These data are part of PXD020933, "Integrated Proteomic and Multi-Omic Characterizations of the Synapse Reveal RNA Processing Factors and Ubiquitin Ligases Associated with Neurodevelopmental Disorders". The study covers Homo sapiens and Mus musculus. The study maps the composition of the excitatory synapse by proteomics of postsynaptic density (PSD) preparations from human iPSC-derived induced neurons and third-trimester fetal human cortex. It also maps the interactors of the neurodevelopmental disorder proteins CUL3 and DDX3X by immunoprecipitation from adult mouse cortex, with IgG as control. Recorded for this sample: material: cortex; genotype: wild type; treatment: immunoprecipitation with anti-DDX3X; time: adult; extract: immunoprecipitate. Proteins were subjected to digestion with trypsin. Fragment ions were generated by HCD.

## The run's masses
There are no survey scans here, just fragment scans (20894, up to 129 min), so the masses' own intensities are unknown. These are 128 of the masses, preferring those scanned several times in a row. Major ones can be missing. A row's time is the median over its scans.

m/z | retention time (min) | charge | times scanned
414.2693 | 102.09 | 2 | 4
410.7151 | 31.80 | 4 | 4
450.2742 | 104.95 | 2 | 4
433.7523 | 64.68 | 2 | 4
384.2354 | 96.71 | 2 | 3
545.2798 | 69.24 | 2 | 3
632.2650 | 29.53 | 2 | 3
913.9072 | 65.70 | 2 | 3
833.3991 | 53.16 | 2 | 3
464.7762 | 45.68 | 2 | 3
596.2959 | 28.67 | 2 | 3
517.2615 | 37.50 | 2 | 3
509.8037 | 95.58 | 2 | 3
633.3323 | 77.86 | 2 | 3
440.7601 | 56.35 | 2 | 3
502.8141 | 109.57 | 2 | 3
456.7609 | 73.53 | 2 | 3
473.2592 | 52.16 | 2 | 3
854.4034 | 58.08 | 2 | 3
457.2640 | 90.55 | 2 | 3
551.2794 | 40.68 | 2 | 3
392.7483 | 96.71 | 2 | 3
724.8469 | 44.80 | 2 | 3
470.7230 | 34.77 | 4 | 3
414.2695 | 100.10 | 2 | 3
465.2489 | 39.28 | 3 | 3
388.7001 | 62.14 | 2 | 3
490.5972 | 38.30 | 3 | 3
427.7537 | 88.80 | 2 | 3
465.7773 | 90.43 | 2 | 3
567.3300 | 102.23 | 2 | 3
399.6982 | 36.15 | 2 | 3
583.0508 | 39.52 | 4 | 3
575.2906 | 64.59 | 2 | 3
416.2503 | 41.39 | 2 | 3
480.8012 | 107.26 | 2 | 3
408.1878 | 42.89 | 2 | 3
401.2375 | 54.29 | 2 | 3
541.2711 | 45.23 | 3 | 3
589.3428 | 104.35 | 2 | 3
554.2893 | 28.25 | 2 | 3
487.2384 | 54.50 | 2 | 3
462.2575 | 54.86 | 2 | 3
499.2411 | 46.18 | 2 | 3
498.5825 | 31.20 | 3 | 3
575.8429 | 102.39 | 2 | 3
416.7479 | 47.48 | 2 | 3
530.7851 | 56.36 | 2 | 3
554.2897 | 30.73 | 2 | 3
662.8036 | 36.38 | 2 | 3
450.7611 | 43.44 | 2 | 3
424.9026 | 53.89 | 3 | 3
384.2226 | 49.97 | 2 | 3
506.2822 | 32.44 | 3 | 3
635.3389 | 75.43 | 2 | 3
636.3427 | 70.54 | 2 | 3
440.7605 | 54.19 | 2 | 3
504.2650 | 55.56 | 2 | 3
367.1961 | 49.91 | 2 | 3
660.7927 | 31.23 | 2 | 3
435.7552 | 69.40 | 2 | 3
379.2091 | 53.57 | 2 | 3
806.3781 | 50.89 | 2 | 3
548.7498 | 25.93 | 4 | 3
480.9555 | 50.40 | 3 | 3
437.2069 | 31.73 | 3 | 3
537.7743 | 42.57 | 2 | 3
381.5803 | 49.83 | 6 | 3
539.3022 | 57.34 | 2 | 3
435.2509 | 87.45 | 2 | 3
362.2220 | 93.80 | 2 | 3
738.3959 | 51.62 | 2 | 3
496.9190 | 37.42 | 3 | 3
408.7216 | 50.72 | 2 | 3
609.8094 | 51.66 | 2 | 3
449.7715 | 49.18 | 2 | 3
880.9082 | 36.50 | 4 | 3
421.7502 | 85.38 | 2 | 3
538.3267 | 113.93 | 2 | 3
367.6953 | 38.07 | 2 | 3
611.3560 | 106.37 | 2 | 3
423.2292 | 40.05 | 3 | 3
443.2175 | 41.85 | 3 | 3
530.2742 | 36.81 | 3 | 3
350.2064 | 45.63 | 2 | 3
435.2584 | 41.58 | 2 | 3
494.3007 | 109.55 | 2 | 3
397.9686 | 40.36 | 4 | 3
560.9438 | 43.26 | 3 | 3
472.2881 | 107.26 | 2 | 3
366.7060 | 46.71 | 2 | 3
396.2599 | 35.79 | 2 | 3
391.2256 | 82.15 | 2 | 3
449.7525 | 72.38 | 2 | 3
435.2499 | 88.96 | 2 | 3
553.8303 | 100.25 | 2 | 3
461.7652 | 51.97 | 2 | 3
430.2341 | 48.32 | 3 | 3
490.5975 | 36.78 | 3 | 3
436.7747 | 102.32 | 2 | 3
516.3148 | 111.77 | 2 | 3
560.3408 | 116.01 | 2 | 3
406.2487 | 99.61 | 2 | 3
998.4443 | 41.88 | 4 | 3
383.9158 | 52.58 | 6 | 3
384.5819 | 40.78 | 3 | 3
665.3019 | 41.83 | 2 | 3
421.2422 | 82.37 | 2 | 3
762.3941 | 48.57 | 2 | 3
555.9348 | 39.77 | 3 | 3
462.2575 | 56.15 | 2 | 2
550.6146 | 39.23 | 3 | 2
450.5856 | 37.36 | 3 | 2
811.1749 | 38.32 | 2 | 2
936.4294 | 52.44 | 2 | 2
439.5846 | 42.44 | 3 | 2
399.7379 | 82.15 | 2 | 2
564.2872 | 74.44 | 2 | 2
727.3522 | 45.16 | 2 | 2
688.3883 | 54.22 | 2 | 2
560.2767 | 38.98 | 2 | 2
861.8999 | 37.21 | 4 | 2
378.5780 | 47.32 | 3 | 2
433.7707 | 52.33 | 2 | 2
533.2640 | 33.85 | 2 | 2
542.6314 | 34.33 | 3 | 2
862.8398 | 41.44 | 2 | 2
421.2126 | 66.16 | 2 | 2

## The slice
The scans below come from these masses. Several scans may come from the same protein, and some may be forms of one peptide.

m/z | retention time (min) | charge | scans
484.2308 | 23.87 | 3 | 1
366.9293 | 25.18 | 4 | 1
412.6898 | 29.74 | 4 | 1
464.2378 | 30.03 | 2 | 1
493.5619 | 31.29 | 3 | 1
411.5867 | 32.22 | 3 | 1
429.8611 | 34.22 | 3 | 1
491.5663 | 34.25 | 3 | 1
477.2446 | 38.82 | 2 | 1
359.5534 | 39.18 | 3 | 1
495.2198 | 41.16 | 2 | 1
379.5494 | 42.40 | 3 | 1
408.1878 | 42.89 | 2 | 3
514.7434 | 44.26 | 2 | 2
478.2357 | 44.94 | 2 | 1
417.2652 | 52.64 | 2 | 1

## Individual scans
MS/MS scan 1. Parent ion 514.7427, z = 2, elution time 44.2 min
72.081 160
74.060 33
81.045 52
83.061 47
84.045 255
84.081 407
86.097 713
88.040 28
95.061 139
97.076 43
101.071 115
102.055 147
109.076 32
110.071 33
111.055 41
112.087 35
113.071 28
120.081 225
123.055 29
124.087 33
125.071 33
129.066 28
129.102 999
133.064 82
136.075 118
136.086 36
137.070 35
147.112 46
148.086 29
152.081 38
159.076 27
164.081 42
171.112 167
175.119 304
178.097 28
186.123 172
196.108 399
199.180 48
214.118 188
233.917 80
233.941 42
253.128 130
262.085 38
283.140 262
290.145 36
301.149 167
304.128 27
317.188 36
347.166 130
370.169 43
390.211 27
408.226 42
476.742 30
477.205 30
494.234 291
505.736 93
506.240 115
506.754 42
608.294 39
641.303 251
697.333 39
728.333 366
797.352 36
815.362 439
Assignment: [Formyl]-GKSSFFGDR (55%); or GK[Formyl]SSFFGDR (30%)
Protein: ATP-dependent RNA helicase DDX3X (Ddx3x, Q62167, Mus musculus)
Fragment annotation (top candidate): imm K-NH3 at 84.081 | imm D at 88.040 | imm R-NH3 at 112.087 | imm F at 120.081 | y1 at 175.119 | a2 at 186.123 | b2-H2O at 196.108 | b2 at 214.118 | b3-H2O at 283.140 | y2 at 290.145 | b3 at 301.149 | y3 at 347.166 | b7^2 at 370.169 | y4-NH3 at 477.205 | y4 at 494.234 | p-H2O^2 at 505.736 | p-H2O^2 M+1 at 506.240 | y5 at 641.303 | y6 at 728.333 | y7-H2O at 797.352 | y7 at 815.362

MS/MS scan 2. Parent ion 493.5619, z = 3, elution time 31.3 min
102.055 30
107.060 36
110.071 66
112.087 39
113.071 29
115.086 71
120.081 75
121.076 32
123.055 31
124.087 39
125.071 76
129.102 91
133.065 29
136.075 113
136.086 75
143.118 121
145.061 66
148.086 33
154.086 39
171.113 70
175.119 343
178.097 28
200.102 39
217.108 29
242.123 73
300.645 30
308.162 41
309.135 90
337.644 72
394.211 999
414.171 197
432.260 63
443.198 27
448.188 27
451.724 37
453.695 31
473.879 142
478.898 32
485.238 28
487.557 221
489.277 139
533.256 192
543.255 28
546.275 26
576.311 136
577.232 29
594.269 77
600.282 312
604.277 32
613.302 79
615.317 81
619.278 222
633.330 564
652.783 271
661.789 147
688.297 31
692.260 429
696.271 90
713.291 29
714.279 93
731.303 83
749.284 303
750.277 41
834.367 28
Assignment: [Formyl]-GRGDYDGIGGRGDR (35%); or something unlisted (65%)
Protein: ATP-dependent RNA helicase DDX3X (Ddx3x, Q62167, Mus musculus), if the peptide is right
Fragment annotation: imm R-NH3 at 112.087 | imm Y at 136.075 | internal-GI-CO at 143.118 | internal-GI at 171.113 | y1 at 175.119 | b2 at 242.123 | y6-NH3^2 at 300.645 | y8^2 at 394.211 | b4 at 414.171 | y9^2 at 451.724 | p-H2O^3 at 487.557 | y10^2 at 533.256 | y5-NH3 at 543.255 | b5 at 577.232 | y6-NH3 at 600.282 | y12^2 at 619.278 | b13^2 at 652.783 | b6 at 692.260 | b7 at 749.284

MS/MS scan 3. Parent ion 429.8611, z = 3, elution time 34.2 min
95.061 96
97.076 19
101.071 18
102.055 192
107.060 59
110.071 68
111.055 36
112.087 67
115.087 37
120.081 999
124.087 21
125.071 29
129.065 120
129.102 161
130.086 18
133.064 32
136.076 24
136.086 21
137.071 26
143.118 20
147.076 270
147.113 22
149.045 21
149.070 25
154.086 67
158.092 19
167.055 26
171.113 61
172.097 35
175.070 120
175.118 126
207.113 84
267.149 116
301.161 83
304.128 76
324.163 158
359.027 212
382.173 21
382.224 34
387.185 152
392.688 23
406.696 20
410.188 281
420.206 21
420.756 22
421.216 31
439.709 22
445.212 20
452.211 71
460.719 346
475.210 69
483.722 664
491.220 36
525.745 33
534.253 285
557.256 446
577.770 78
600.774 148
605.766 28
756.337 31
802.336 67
Assignment: SSFFGDRGS[Formyl]GSR (65%); or SSFFGDRGSGS[Formyl]R (20%); or something unlisted (15%)
Protein: ATP-dependent RNA helicase DDX3X (Ddx3x, Q62167, Mus musculus)
Fragment annotation (top candidate): imm R-NH3 at 112.087 | imm F at 120.081 | a2 at 147.076 | y1-NH3 at 158.092 | b2 at 175.070 | y1 at 175.118 | y3-H2O at 301.161 | b3-H2O at 304.128 | y6^2 at 324.163 | internal-SFF at 382.173 | y8^2 at 410.188 | y9-NH3^2 at 475.210 | y9^2 at 483.722 | y5 at 491.220 | y10^2 at 557.256 | y11^2 at 600.774 | y8-NH3 at 802.336

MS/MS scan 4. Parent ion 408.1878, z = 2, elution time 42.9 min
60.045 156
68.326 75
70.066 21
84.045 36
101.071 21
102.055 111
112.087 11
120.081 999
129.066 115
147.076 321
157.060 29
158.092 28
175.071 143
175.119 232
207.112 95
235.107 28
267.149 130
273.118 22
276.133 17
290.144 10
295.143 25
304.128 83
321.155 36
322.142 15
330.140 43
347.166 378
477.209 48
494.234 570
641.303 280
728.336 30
Assignment: SSFFGDR (99%)
Protein: ATP-dependent RNA helicase DDX3X (Ddx3x, Q62167, Mus musculus)
Fragment annotation: a1 at 60.045 | imm R-NH3 at 112.087 | imm F at 120.081 | a2 at 147.076 | b2-H2O at 157.060 | y1-NH3 at 158.092 | b2 at 175.071 | y1 at 175.119 | internal-SF-CO at 207.112 | internal-SF at 235.107 | internal-FF-CO at 267.149 | y2-NH3 at 273.118 | y2 at 290.144 | internal-FF at 295.143 | b3-H2O at 304.128 | y5^2 at 321.155 | b3 at 322.142 | y3-NH3 at 330.140 | y3 at 347.166 | y4-NH3 at 477.209 | y4 at 494.234 | y5 at 641.303 | y6 at 728.336

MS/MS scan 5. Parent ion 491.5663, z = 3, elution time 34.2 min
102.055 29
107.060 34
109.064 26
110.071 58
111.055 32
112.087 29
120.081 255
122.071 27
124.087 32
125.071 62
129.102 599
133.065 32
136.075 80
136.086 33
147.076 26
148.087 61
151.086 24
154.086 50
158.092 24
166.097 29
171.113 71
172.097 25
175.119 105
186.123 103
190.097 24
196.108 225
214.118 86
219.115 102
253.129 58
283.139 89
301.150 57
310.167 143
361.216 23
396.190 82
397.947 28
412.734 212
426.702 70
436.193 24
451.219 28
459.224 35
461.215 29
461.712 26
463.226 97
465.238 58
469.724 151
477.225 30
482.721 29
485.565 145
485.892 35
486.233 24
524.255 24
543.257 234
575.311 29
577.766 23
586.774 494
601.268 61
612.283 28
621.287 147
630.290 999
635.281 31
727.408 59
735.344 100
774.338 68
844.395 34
Assignment: [Formyl]-GKSSFFGDRGSGSR (70%); or GK[Formyl]SSFFGDRGSGSR (15%); or something unlisted (15%)
Protein: ATP-dependent RNA helicase DDX3X (Ddx3x, Q62167, Mus musculus)
Fragment annotation (top candidate): imm R-NH3 at 112.087 | imm F at 120.081 | y3-H2O^2 at 151.086 | y1-NH3 at 158.092 | y1 at 175.119 | a2 at 186.123 | b2-H2O at 196.108 | b2 at 214.118 | b3-H2O at 283.139 | b3 at 301.150 | y6^2 at 310.167 | y8^2 at 396.190 | y9-NH3^2 at 461.215 | y5 at 463.226 | y9^2 at 469.724 | p-H2O^3 at 485.565 | p-NH3^3 at 485.892 | y10^2 at 543.257 | b11^2 at 577.766 | y11^2 at 586.774 | y12-H2O^2 at 621.287 | y12^2 at 630.290

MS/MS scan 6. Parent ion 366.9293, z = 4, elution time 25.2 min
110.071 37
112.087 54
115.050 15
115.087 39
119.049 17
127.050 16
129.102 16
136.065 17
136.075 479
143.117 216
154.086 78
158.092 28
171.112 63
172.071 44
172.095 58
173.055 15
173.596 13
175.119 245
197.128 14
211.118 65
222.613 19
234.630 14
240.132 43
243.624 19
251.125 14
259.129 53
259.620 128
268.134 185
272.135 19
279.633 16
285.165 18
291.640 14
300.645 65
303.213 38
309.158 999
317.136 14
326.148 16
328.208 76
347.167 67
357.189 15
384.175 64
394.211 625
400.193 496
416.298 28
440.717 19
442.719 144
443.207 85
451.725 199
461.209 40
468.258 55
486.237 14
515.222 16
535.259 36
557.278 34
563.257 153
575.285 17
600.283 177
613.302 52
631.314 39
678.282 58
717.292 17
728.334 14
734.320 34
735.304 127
Assignment: GR[Methyl]GDYDGIGGRGDR (85%); or something unlisted (15%)
Protein: ATP-dependent RNA helicase DDX3X (Ddx3x, Q62167, Mus musculus)
Fragment annotation: imm R-NH3 at 112.087 | internal-GG at 115.050 | imm Y at 136.075 | internal-GI-CO at 143.117 | y1-NH3 at 158.092 | internal-GI at 171.112 | internal-GD at 173.055 | y1 at 175.119 | b2-NH3 at 211.118 | y4-NH3^2 at 243.624 | y2-H2O at 272.135 | b3 at 285.165 | y6-NH3^2 at 300.645 | y6^2 at 309.158 | y3 at 347.167 | y7-NH3^2 at 357.189 | y8^2 at 394.211 | b4 at 400.193 | y9-H2O^2 at 442.719 | y9-NH3^2 at 443.207 | y9^2 at 451.725 | y4-NH3 at 486.237 | a5 at 535.259 | b5 at 563.257 | y6-NH3 at 600.283 | b6 at 678.282 | b7-H2O at 717.292 | b7 at 735.304

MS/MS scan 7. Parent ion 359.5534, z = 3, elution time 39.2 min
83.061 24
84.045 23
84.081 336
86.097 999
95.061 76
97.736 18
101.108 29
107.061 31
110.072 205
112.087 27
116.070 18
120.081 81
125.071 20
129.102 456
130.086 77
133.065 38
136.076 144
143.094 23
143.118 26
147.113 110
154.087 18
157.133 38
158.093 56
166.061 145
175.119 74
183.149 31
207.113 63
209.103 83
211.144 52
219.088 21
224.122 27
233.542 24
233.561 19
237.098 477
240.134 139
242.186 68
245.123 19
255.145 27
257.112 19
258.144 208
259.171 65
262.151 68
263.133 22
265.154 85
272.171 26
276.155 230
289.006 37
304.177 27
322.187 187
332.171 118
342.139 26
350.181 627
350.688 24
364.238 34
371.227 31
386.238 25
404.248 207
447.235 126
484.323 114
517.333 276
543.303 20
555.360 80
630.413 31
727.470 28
Assignment: [Formyl]-HAIPIIKEK (80%); or something unlisted (20%)
Protein: ATP-dependent RNA helicase DDX3X (Ddx3x, Q62167, Mus musculus) (or a close relative), if the peptide is right
Fragment annotation: imm E-H2O at 84.045 | imm K-NH3 at 84.081 | imm L/I at 86.097 | imm K at 101.108 | imm H at 110.072 | y1-H2O at 129.102 | y1-NH3 at 130.086 | y1 at 147.113 | b1 at 166.061 | internal-IP-CO at 183.149 | a2 at 209.103 | internal-IP at 211.144 | b2-H2O at 219.088 | b4^2 at 224.122 | b2 at 237.098 | internal-IK at 242.186 | y2-H2O at 258.144 | y4^2 at 259.171 | y2 at 276.155 | a3 at 322.187 | b3-H2O at 332.171 | b3 at 350.181 | y6^2 at 364.238 | internal-IKE at 371.227 | y3-H2O at 386.238 | y3 at 404.248 | b4 at 447.235 | y4 at 517.333 | y5 at 630.413 | y6 at 727.470

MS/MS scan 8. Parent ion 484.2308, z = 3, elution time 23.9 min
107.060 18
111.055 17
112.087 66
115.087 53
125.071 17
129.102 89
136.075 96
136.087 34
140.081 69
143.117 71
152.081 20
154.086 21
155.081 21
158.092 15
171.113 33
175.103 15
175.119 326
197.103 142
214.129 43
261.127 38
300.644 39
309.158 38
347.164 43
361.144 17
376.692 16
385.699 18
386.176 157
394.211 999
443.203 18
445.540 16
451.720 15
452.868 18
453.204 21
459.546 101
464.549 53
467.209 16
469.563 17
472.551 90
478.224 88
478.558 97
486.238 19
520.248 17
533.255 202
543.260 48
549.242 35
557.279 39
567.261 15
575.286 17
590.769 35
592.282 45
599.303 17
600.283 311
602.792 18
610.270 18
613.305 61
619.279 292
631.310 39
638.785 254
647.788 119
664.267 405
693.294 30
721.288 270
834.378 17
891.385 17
Relative to scan 6, this peptide measures about 14.02 Da lighter. Shared peaks include that scan's y1, y3, y6^2, y8^2 and y9^2. Shifted by that mass: that scan's b4 to 386.176, b5 to 549.242, b6 to 664.267, b7 to 721.288.
Assignment: GRGDYDGIGGRGDR (99%)
Protein: ATP-dependent RNA helicase DDX3X (Ddx3x, Q62167, Mus musculus)
Fragment annotation: imm R-NH3 at 112.087 | imm Y at 136.075 | internal-GI-CO at 143.117 | y1-NH3 at 158.092 | internal-GI at 171.113 | y1 at 175.119 | b2-NH3 at 197.103 | b2 at 214.129 | y6-NH3^2 at 300.644 | y6^2 at 309.158 | y3 at 347.164 | b7^2 at 361.144 | y8-NH3^2 at 385.699 | b4 at 386.176 | y8^2 at 394.211 | y9^2 at 451.720 | p-H2O^3 at 478.224 | p-NH3^3 at 478.558 | y4-NH3 at 486.238 | y10^2 at 533.255 | y5-NH3 at 543.260 | b5 at 549.242 | y11^2 at 590.769 | y6-H2O at 599.303 | y6-NH3 at 600.283 | y12-H2O^2 at 610.270 | y12^2 at 619.279 | b13^2 at 638.785 | b6 at 664.267 | a7 at 693.294 | b7 at 721.288 | b8 at 834.378 | b9 at 891.385

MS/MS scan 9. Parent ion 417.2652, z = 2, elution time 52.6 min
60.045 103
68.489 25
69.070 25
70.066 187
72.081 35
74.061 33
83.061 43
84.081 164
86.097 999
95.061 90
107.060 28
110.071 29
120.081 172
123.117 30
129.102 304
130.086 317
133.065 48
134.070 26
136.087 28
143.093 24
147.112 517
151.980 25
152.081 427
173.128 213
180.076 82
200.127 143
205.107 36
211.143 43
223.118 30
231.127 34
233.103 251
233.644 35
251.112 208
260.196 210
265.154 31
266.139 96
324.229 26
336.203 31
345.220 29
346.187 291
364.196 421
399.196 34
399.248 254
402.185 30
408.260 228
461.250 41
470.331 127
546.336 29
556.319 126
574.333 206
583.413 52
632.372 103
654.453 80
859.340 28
Assignment: [Acetyl]-HAIPIIK (90%)
Protein: ATP-dependent RNA helicase DDX3X (Ddx3x, Q62167, Mus musculus) (or a close relative)
Fragment annotation: imm P at 70.066 | imm K-NH3 at 84.081 | imm L/I at 86.097 | imm H at 110.071 | y1-H2O at 129.102 | y1-NH3 at 130.086 | y1 at 147.112 | a1 at 152.081 | b1 at 180.076 | internal-IP at 211.143 | a2 at 223.118 | b4^2 at 231.127 | b2-H2O at 233.103 | b2 at 251.112 | y2 at 260.196 | internal-IPI at 324.229 | a3 at 336.203 | b3-H2O at 346.187 | b3 at 364.196 | p-H2O^2 at 408.260 | b4 at 461.250 | y4 at 470.331 | a5 at 546.336 | b5-H2O at 556.319 | b5 at 574.333 | y5 at 583.413 | y6 at 654.453

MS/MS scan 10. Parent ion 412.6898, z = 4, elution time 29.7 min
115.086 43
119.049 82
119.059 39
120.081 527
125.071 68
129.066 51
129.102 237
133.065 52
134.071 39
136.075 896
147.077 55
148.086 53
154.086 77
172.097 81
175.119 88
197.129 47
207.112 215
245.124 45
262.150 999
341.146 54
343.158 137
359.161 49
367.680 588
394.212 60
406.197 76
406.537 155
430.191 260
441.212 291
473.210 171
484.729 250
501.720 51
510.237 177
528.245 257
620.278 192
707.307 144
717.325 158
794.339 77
Assignment: DKDAYSSFGSRGDSR (99%)
Protein: ATP-dependent RNA helicase DDX3X (Ddx3x, Q62167, Mus musculus)
Fragment annotation: imm F at 120.081 | imm Y at 136.075 | y1 at 175.119 | y2-NH3 at 245.124 | y2 at 262.150 | b3-H2O at 341.146 | y7^2 at 367.680 | b4 at 430.191 | y8^2 at 441.212 | y9^2 at 484.729 | y10^2 at 528.245 | y7-NH3 at 717.325

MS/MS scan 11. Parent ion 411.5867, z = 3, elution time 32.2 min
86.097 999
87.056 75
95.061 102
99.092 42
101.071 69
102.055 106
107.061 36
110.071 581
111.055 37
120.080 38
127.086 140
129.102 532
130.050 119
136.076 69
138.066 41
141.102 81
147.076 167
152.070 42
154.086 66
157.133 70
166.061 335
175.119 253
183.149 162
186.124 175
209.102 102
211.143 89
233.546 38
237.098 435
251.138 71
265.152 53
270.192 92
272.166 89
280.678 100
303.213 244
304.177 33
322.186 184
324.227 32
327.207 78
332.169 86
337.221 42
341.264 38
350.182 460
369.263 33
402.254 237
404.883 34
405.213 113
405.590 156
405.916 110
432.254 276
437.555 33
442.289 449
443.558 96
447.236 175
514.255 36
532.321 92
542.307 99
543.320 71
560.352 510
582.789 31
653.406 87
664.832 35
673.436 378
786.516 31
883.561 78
Assignment: [Formyl]-HAIPIIKEKR (80%); or something unlisted (20%)
Protein: ATP-dependent RNA helicase DDX3X (Ddx3x, Q62167, Mus musculus) (or a close relative), if the peptide is right
Fragment annotation: imm L/I at 86.097 | imm E at 102.055 | imm H at 110.071 | a1 at 138.066 | b1 at 166.061 | y1 at 175.119 | internal-IP-CO at 183.149 | a2 at 209.102 | internal-IP at 211.143 | b2 at 237.098 | y4-NH3^2 at 272.166 | y4^2 at 280.678 | y2 at 303.213 | a3 at 322.186 | internal-IPI at 324.227 | b3-H2O at 332.169 | y5^2 at 337.221 | b3 at 350.182 | p-NH3^3 at 405.916 | y3 at 432.254 | y7^2 at 442.289 | b4 at 447.236 | b5-H2O at 542.307 | y4-NH3 at 543.320 | y4 at 560.352 | y5 at 673.436 | y6 at 786.516 | y7 at 883.561

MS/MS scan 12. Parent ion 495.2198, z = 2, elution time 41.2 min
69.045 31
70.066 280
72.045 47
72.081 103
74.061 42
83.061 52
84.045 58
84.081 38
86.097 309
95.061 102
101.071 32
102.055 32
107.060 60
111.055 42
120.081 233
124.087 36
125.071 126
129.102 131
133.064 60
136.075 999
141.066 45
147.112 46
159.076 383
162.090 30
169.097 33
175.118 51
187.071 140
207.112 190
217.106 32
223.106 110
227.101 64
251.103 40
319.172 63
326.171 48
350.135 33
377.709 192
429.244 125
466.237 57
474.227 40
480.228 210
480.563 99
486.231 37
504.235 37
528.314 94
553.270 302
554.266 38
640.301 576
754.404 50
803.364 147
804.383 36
Assignment: DAYSSFGSR (99%)
Protein: ATP-dependent RNA helicase DDX3X (Ddx3x, Q62167, Mus musculus) (or a close relative)
Fragment annotation: imm F at 120.081 | imm Y at 136.075 | a2 at 159.076 | y1 at 175.118 | b2 at 187.071 | internal-YS-CO at 223.106 | internal-YS at 251.103 | y3 at 319.172 | b3 at 350.135 | y4 at 466.237 | y5 at 553.270 | y6 at 640.301 | y7 at 803.364

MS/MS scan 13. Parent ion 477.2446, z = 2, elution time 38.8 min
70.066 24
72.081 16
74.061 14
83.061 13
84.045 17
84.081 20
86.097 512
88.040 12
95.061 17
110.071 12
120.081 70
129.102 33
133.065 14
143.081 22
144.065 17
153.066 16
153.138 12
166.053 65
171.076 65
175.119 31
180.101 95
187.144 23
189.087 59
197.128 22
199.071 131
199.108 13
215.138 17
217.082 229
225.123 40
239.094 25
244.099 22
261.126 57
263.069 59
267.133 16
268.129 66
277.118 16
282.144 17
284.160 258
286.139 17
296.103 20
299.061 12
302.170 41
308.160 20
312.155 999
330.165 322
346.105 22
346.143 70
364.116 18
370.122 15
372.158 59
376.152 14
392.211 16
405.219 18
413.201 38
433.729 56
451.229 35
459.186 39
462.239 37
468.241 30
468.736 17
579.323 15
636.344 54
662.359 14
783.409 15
Assignment: unidentified

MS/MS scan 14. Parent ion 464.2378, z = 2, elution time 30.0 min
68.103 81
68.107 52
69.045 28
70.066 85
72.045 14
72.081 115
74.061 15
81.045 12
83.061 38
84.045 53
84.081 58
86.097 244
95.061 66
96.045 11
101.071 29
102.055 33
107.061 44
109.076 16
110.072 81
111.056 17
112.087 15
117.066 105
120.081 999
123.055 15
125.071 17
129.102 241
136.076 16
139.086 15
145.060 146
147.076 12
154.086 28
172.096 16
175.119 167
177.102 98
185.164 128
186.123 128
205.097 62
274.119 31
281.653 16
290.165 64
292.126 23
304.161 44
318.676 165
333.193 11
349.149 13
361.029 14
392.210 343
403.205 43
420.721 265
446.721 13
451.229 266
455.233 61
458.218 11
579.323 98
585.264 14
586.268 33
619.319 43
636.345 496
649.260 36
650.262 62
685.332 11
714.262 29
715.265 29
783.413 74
Assignment: SGFGKFER (99%)
Protein: ATP-dependent RNA helicase DDX3X (Ddx3x, Q62167, Mus musculus) (or a close relative)
Fragment annotation: imm E-H2O at 84.045 | imm K-NH3 at 84.081 | imm E at 102.055 | imm R-NH3 at 112.087 | a2 at 117.066 | imm F at 120.081 | b2 at 145.060 | y1 at 175.119 | internal-GF-CO at 177.102 | internal-GK at 186.123 | internal-GF at 205.097 | b3-H2O at 274.119 | y4-NH3^2 at 281.653 | y4^2 at 290.165 | b3 at 292.126 | y2 at 304.161 | y5^2 at 318.676 | internal-FGK at 333.193 | b4 at 349.149 | y6^2 at 392.210 | y7^2 at 420.721 | y3 at 451.229 | p-H2O^2 at 455.233 | y4 at 579.323 | y5-NH3 at 619.319 | y5 at 636.345 | y6 at 783.413

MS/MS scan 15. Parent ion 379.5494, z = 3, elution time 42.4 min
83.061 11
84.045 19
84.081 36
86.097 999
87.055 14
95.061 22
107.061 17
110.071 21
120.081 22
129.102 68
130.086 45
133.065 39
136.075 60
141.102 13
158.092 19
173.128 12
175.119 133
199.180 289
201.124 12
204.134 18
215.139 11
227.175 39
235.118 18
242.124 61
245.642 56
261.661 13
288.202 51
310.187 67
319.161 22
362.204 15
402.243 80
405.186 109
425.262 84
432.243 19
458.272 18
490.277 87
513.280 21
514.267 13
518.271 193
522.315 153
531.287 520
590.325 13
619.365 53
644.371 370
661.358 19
Assignment: [Formyl]-GRYIPPHLR (55%); or something unlisted (45%)
Protein: ATP-dependent RNA helicase DDX3X (Ddx3x, Q62167, Mus musculus) (or a close relative), if the peptide is right
Fragment annotation: imm L/I at 86.097 | imm H at 110.071 | imm Y at 136.075 | y1-NH3 at 158.092 | y1 at 175.119 | internal-PH at 235.118 | b2 at 242.124 | y4^2 at 261.661 | y2 at 288.202 | y5^2 at 310.187 | b3 at 405.186 | y3 at 425.262 | a4 at 490.277 | b4 at 518.271 | y4 at 522.315 | y5 at 619.365

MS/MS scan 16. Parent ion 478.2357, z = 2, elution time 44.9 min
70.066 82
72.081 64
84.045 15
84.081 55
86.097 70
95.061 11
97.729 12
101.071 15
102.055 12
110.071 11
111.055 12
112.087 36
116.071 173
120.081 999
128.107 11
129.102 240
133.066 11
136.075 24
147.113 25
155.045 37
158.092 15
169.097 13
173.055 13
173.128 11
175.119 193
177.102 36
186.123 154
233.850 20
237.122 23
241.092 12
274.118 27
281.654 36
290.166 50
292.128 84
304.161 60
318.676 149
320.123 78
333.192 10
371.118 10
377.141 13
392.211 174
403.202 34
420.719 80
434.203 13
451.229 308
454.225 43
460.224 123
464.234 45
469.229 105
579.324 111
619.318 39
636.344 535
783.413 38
Against scan 14, this peptide measures about 28.00 Da heavier. The peaks in common include scan 14's y3, y4, y4^2, y5, y5^2, y6, y6^2 and y7^2. Shifted by that mass: scan 14's b2 to 173.055, b3 to 320.123, b4 to 377.141.
Assignment: [Formyl]-SGFGKFER (85%); or something unlisted (15%)
Protein: ATP-dependent RNA helicase DDX3X (Ddx3x, Q62167, Mus musculus) (or a close relative)
Fragment annotation: imm E-H2O at 84.045 | imm K-NH3 at 84.081 | imm E at 102.055 | imm R-NH3 at 112.087 | imm F at 120.081 | b2-H2O at 155.045 | y1-NH3 at 158.092 | b2 at 173.055 | y1 at 175.119 | internal-GK at 186.123 | y4-NH3^2 at 281.654 | y4^2 at 290.166 | a3 at 292.128 | y2 at 304.161 | y5^2 at 318.676 | b3 at 320.123 | internal-FGK at 333.192 | b4 at 377.141 | y6^2 at 392.211 | y7^2 at 420.719 | y3-NH3 at 434.203 | y3 at 451.229 | p-H2O^2 at 469.229 | y4 at 579.324 | y5-NH3 at 619.318 | y5 at 636.344 | y6 at 783.413

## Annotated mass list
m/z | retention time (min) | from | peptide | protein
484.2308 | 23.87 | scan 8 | GRGDYDGIGGRGDR | Ddx3x
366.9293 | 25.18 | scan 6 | GR[Methyl]GDYDGIGGRGDR | Ddx3x
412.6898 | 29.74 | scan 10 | DKDAYSSFGSRGDSR | Ddx3x
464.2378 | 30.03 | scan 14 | SGFGKFER | Ddx3x (or a close relative)
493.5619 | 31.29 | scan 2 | [Formyl]-GRGDYDGIGGRGDR (only a guess) | Ddx3x, if the peptide is right
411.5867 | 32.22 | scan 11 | [Formyl]-HAIPIIKEKR (uncertain) | Ddx3x (or a close relative), if the peptide is right
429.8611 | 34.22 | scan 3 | SSFFGDRGS[Formyl]GSR (site uncertain) | Ddx3x
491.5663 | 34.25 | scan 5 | [Formyl]-GKSSFFGDRGSGSR (site uncertain) | Ddx3x
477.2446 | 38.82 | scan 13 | not assigned | -
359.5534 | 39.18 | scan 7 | [Formyl]-HAIPIIKEK (uncertain) | Ddx3x (or a close relative), if the peptide is right
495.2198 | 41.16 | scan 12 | DAYSSFGSR | Ddx3x (or a close relative)
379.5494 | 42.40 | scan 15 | [Formyl]-GRYIPPHLR (uncertain) | Ddx3x (or a close relative), if the peptide is right
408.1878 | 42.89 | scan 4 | SSFFGDR | Ddx3x
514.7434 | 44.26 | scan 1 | [Formyl]-GKSSFFGDR (site uncertain) | Ddx3x
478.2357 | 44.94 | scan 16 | [Formyl]-SGFGKFER | Ddx3x (or a close relative)
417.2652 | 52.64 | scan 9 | [Acetyl]-HAIPIIK | Ddx3x (or a close relative)

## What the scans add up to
- Scans 1, 3, 4, 5, 6, 8, 9, 10, 12, 14 and 16: 9 peptides of ATP-dependent RNA helicase DDX3X (Ddx3x, Q62167, Mus musculus). These scans cover residues 65-93, 100-121 and 209-215 of its 662 residues. 3 of the peptides could also come from a close relative. Scans 2, 7, 11 and 15 may belong here too.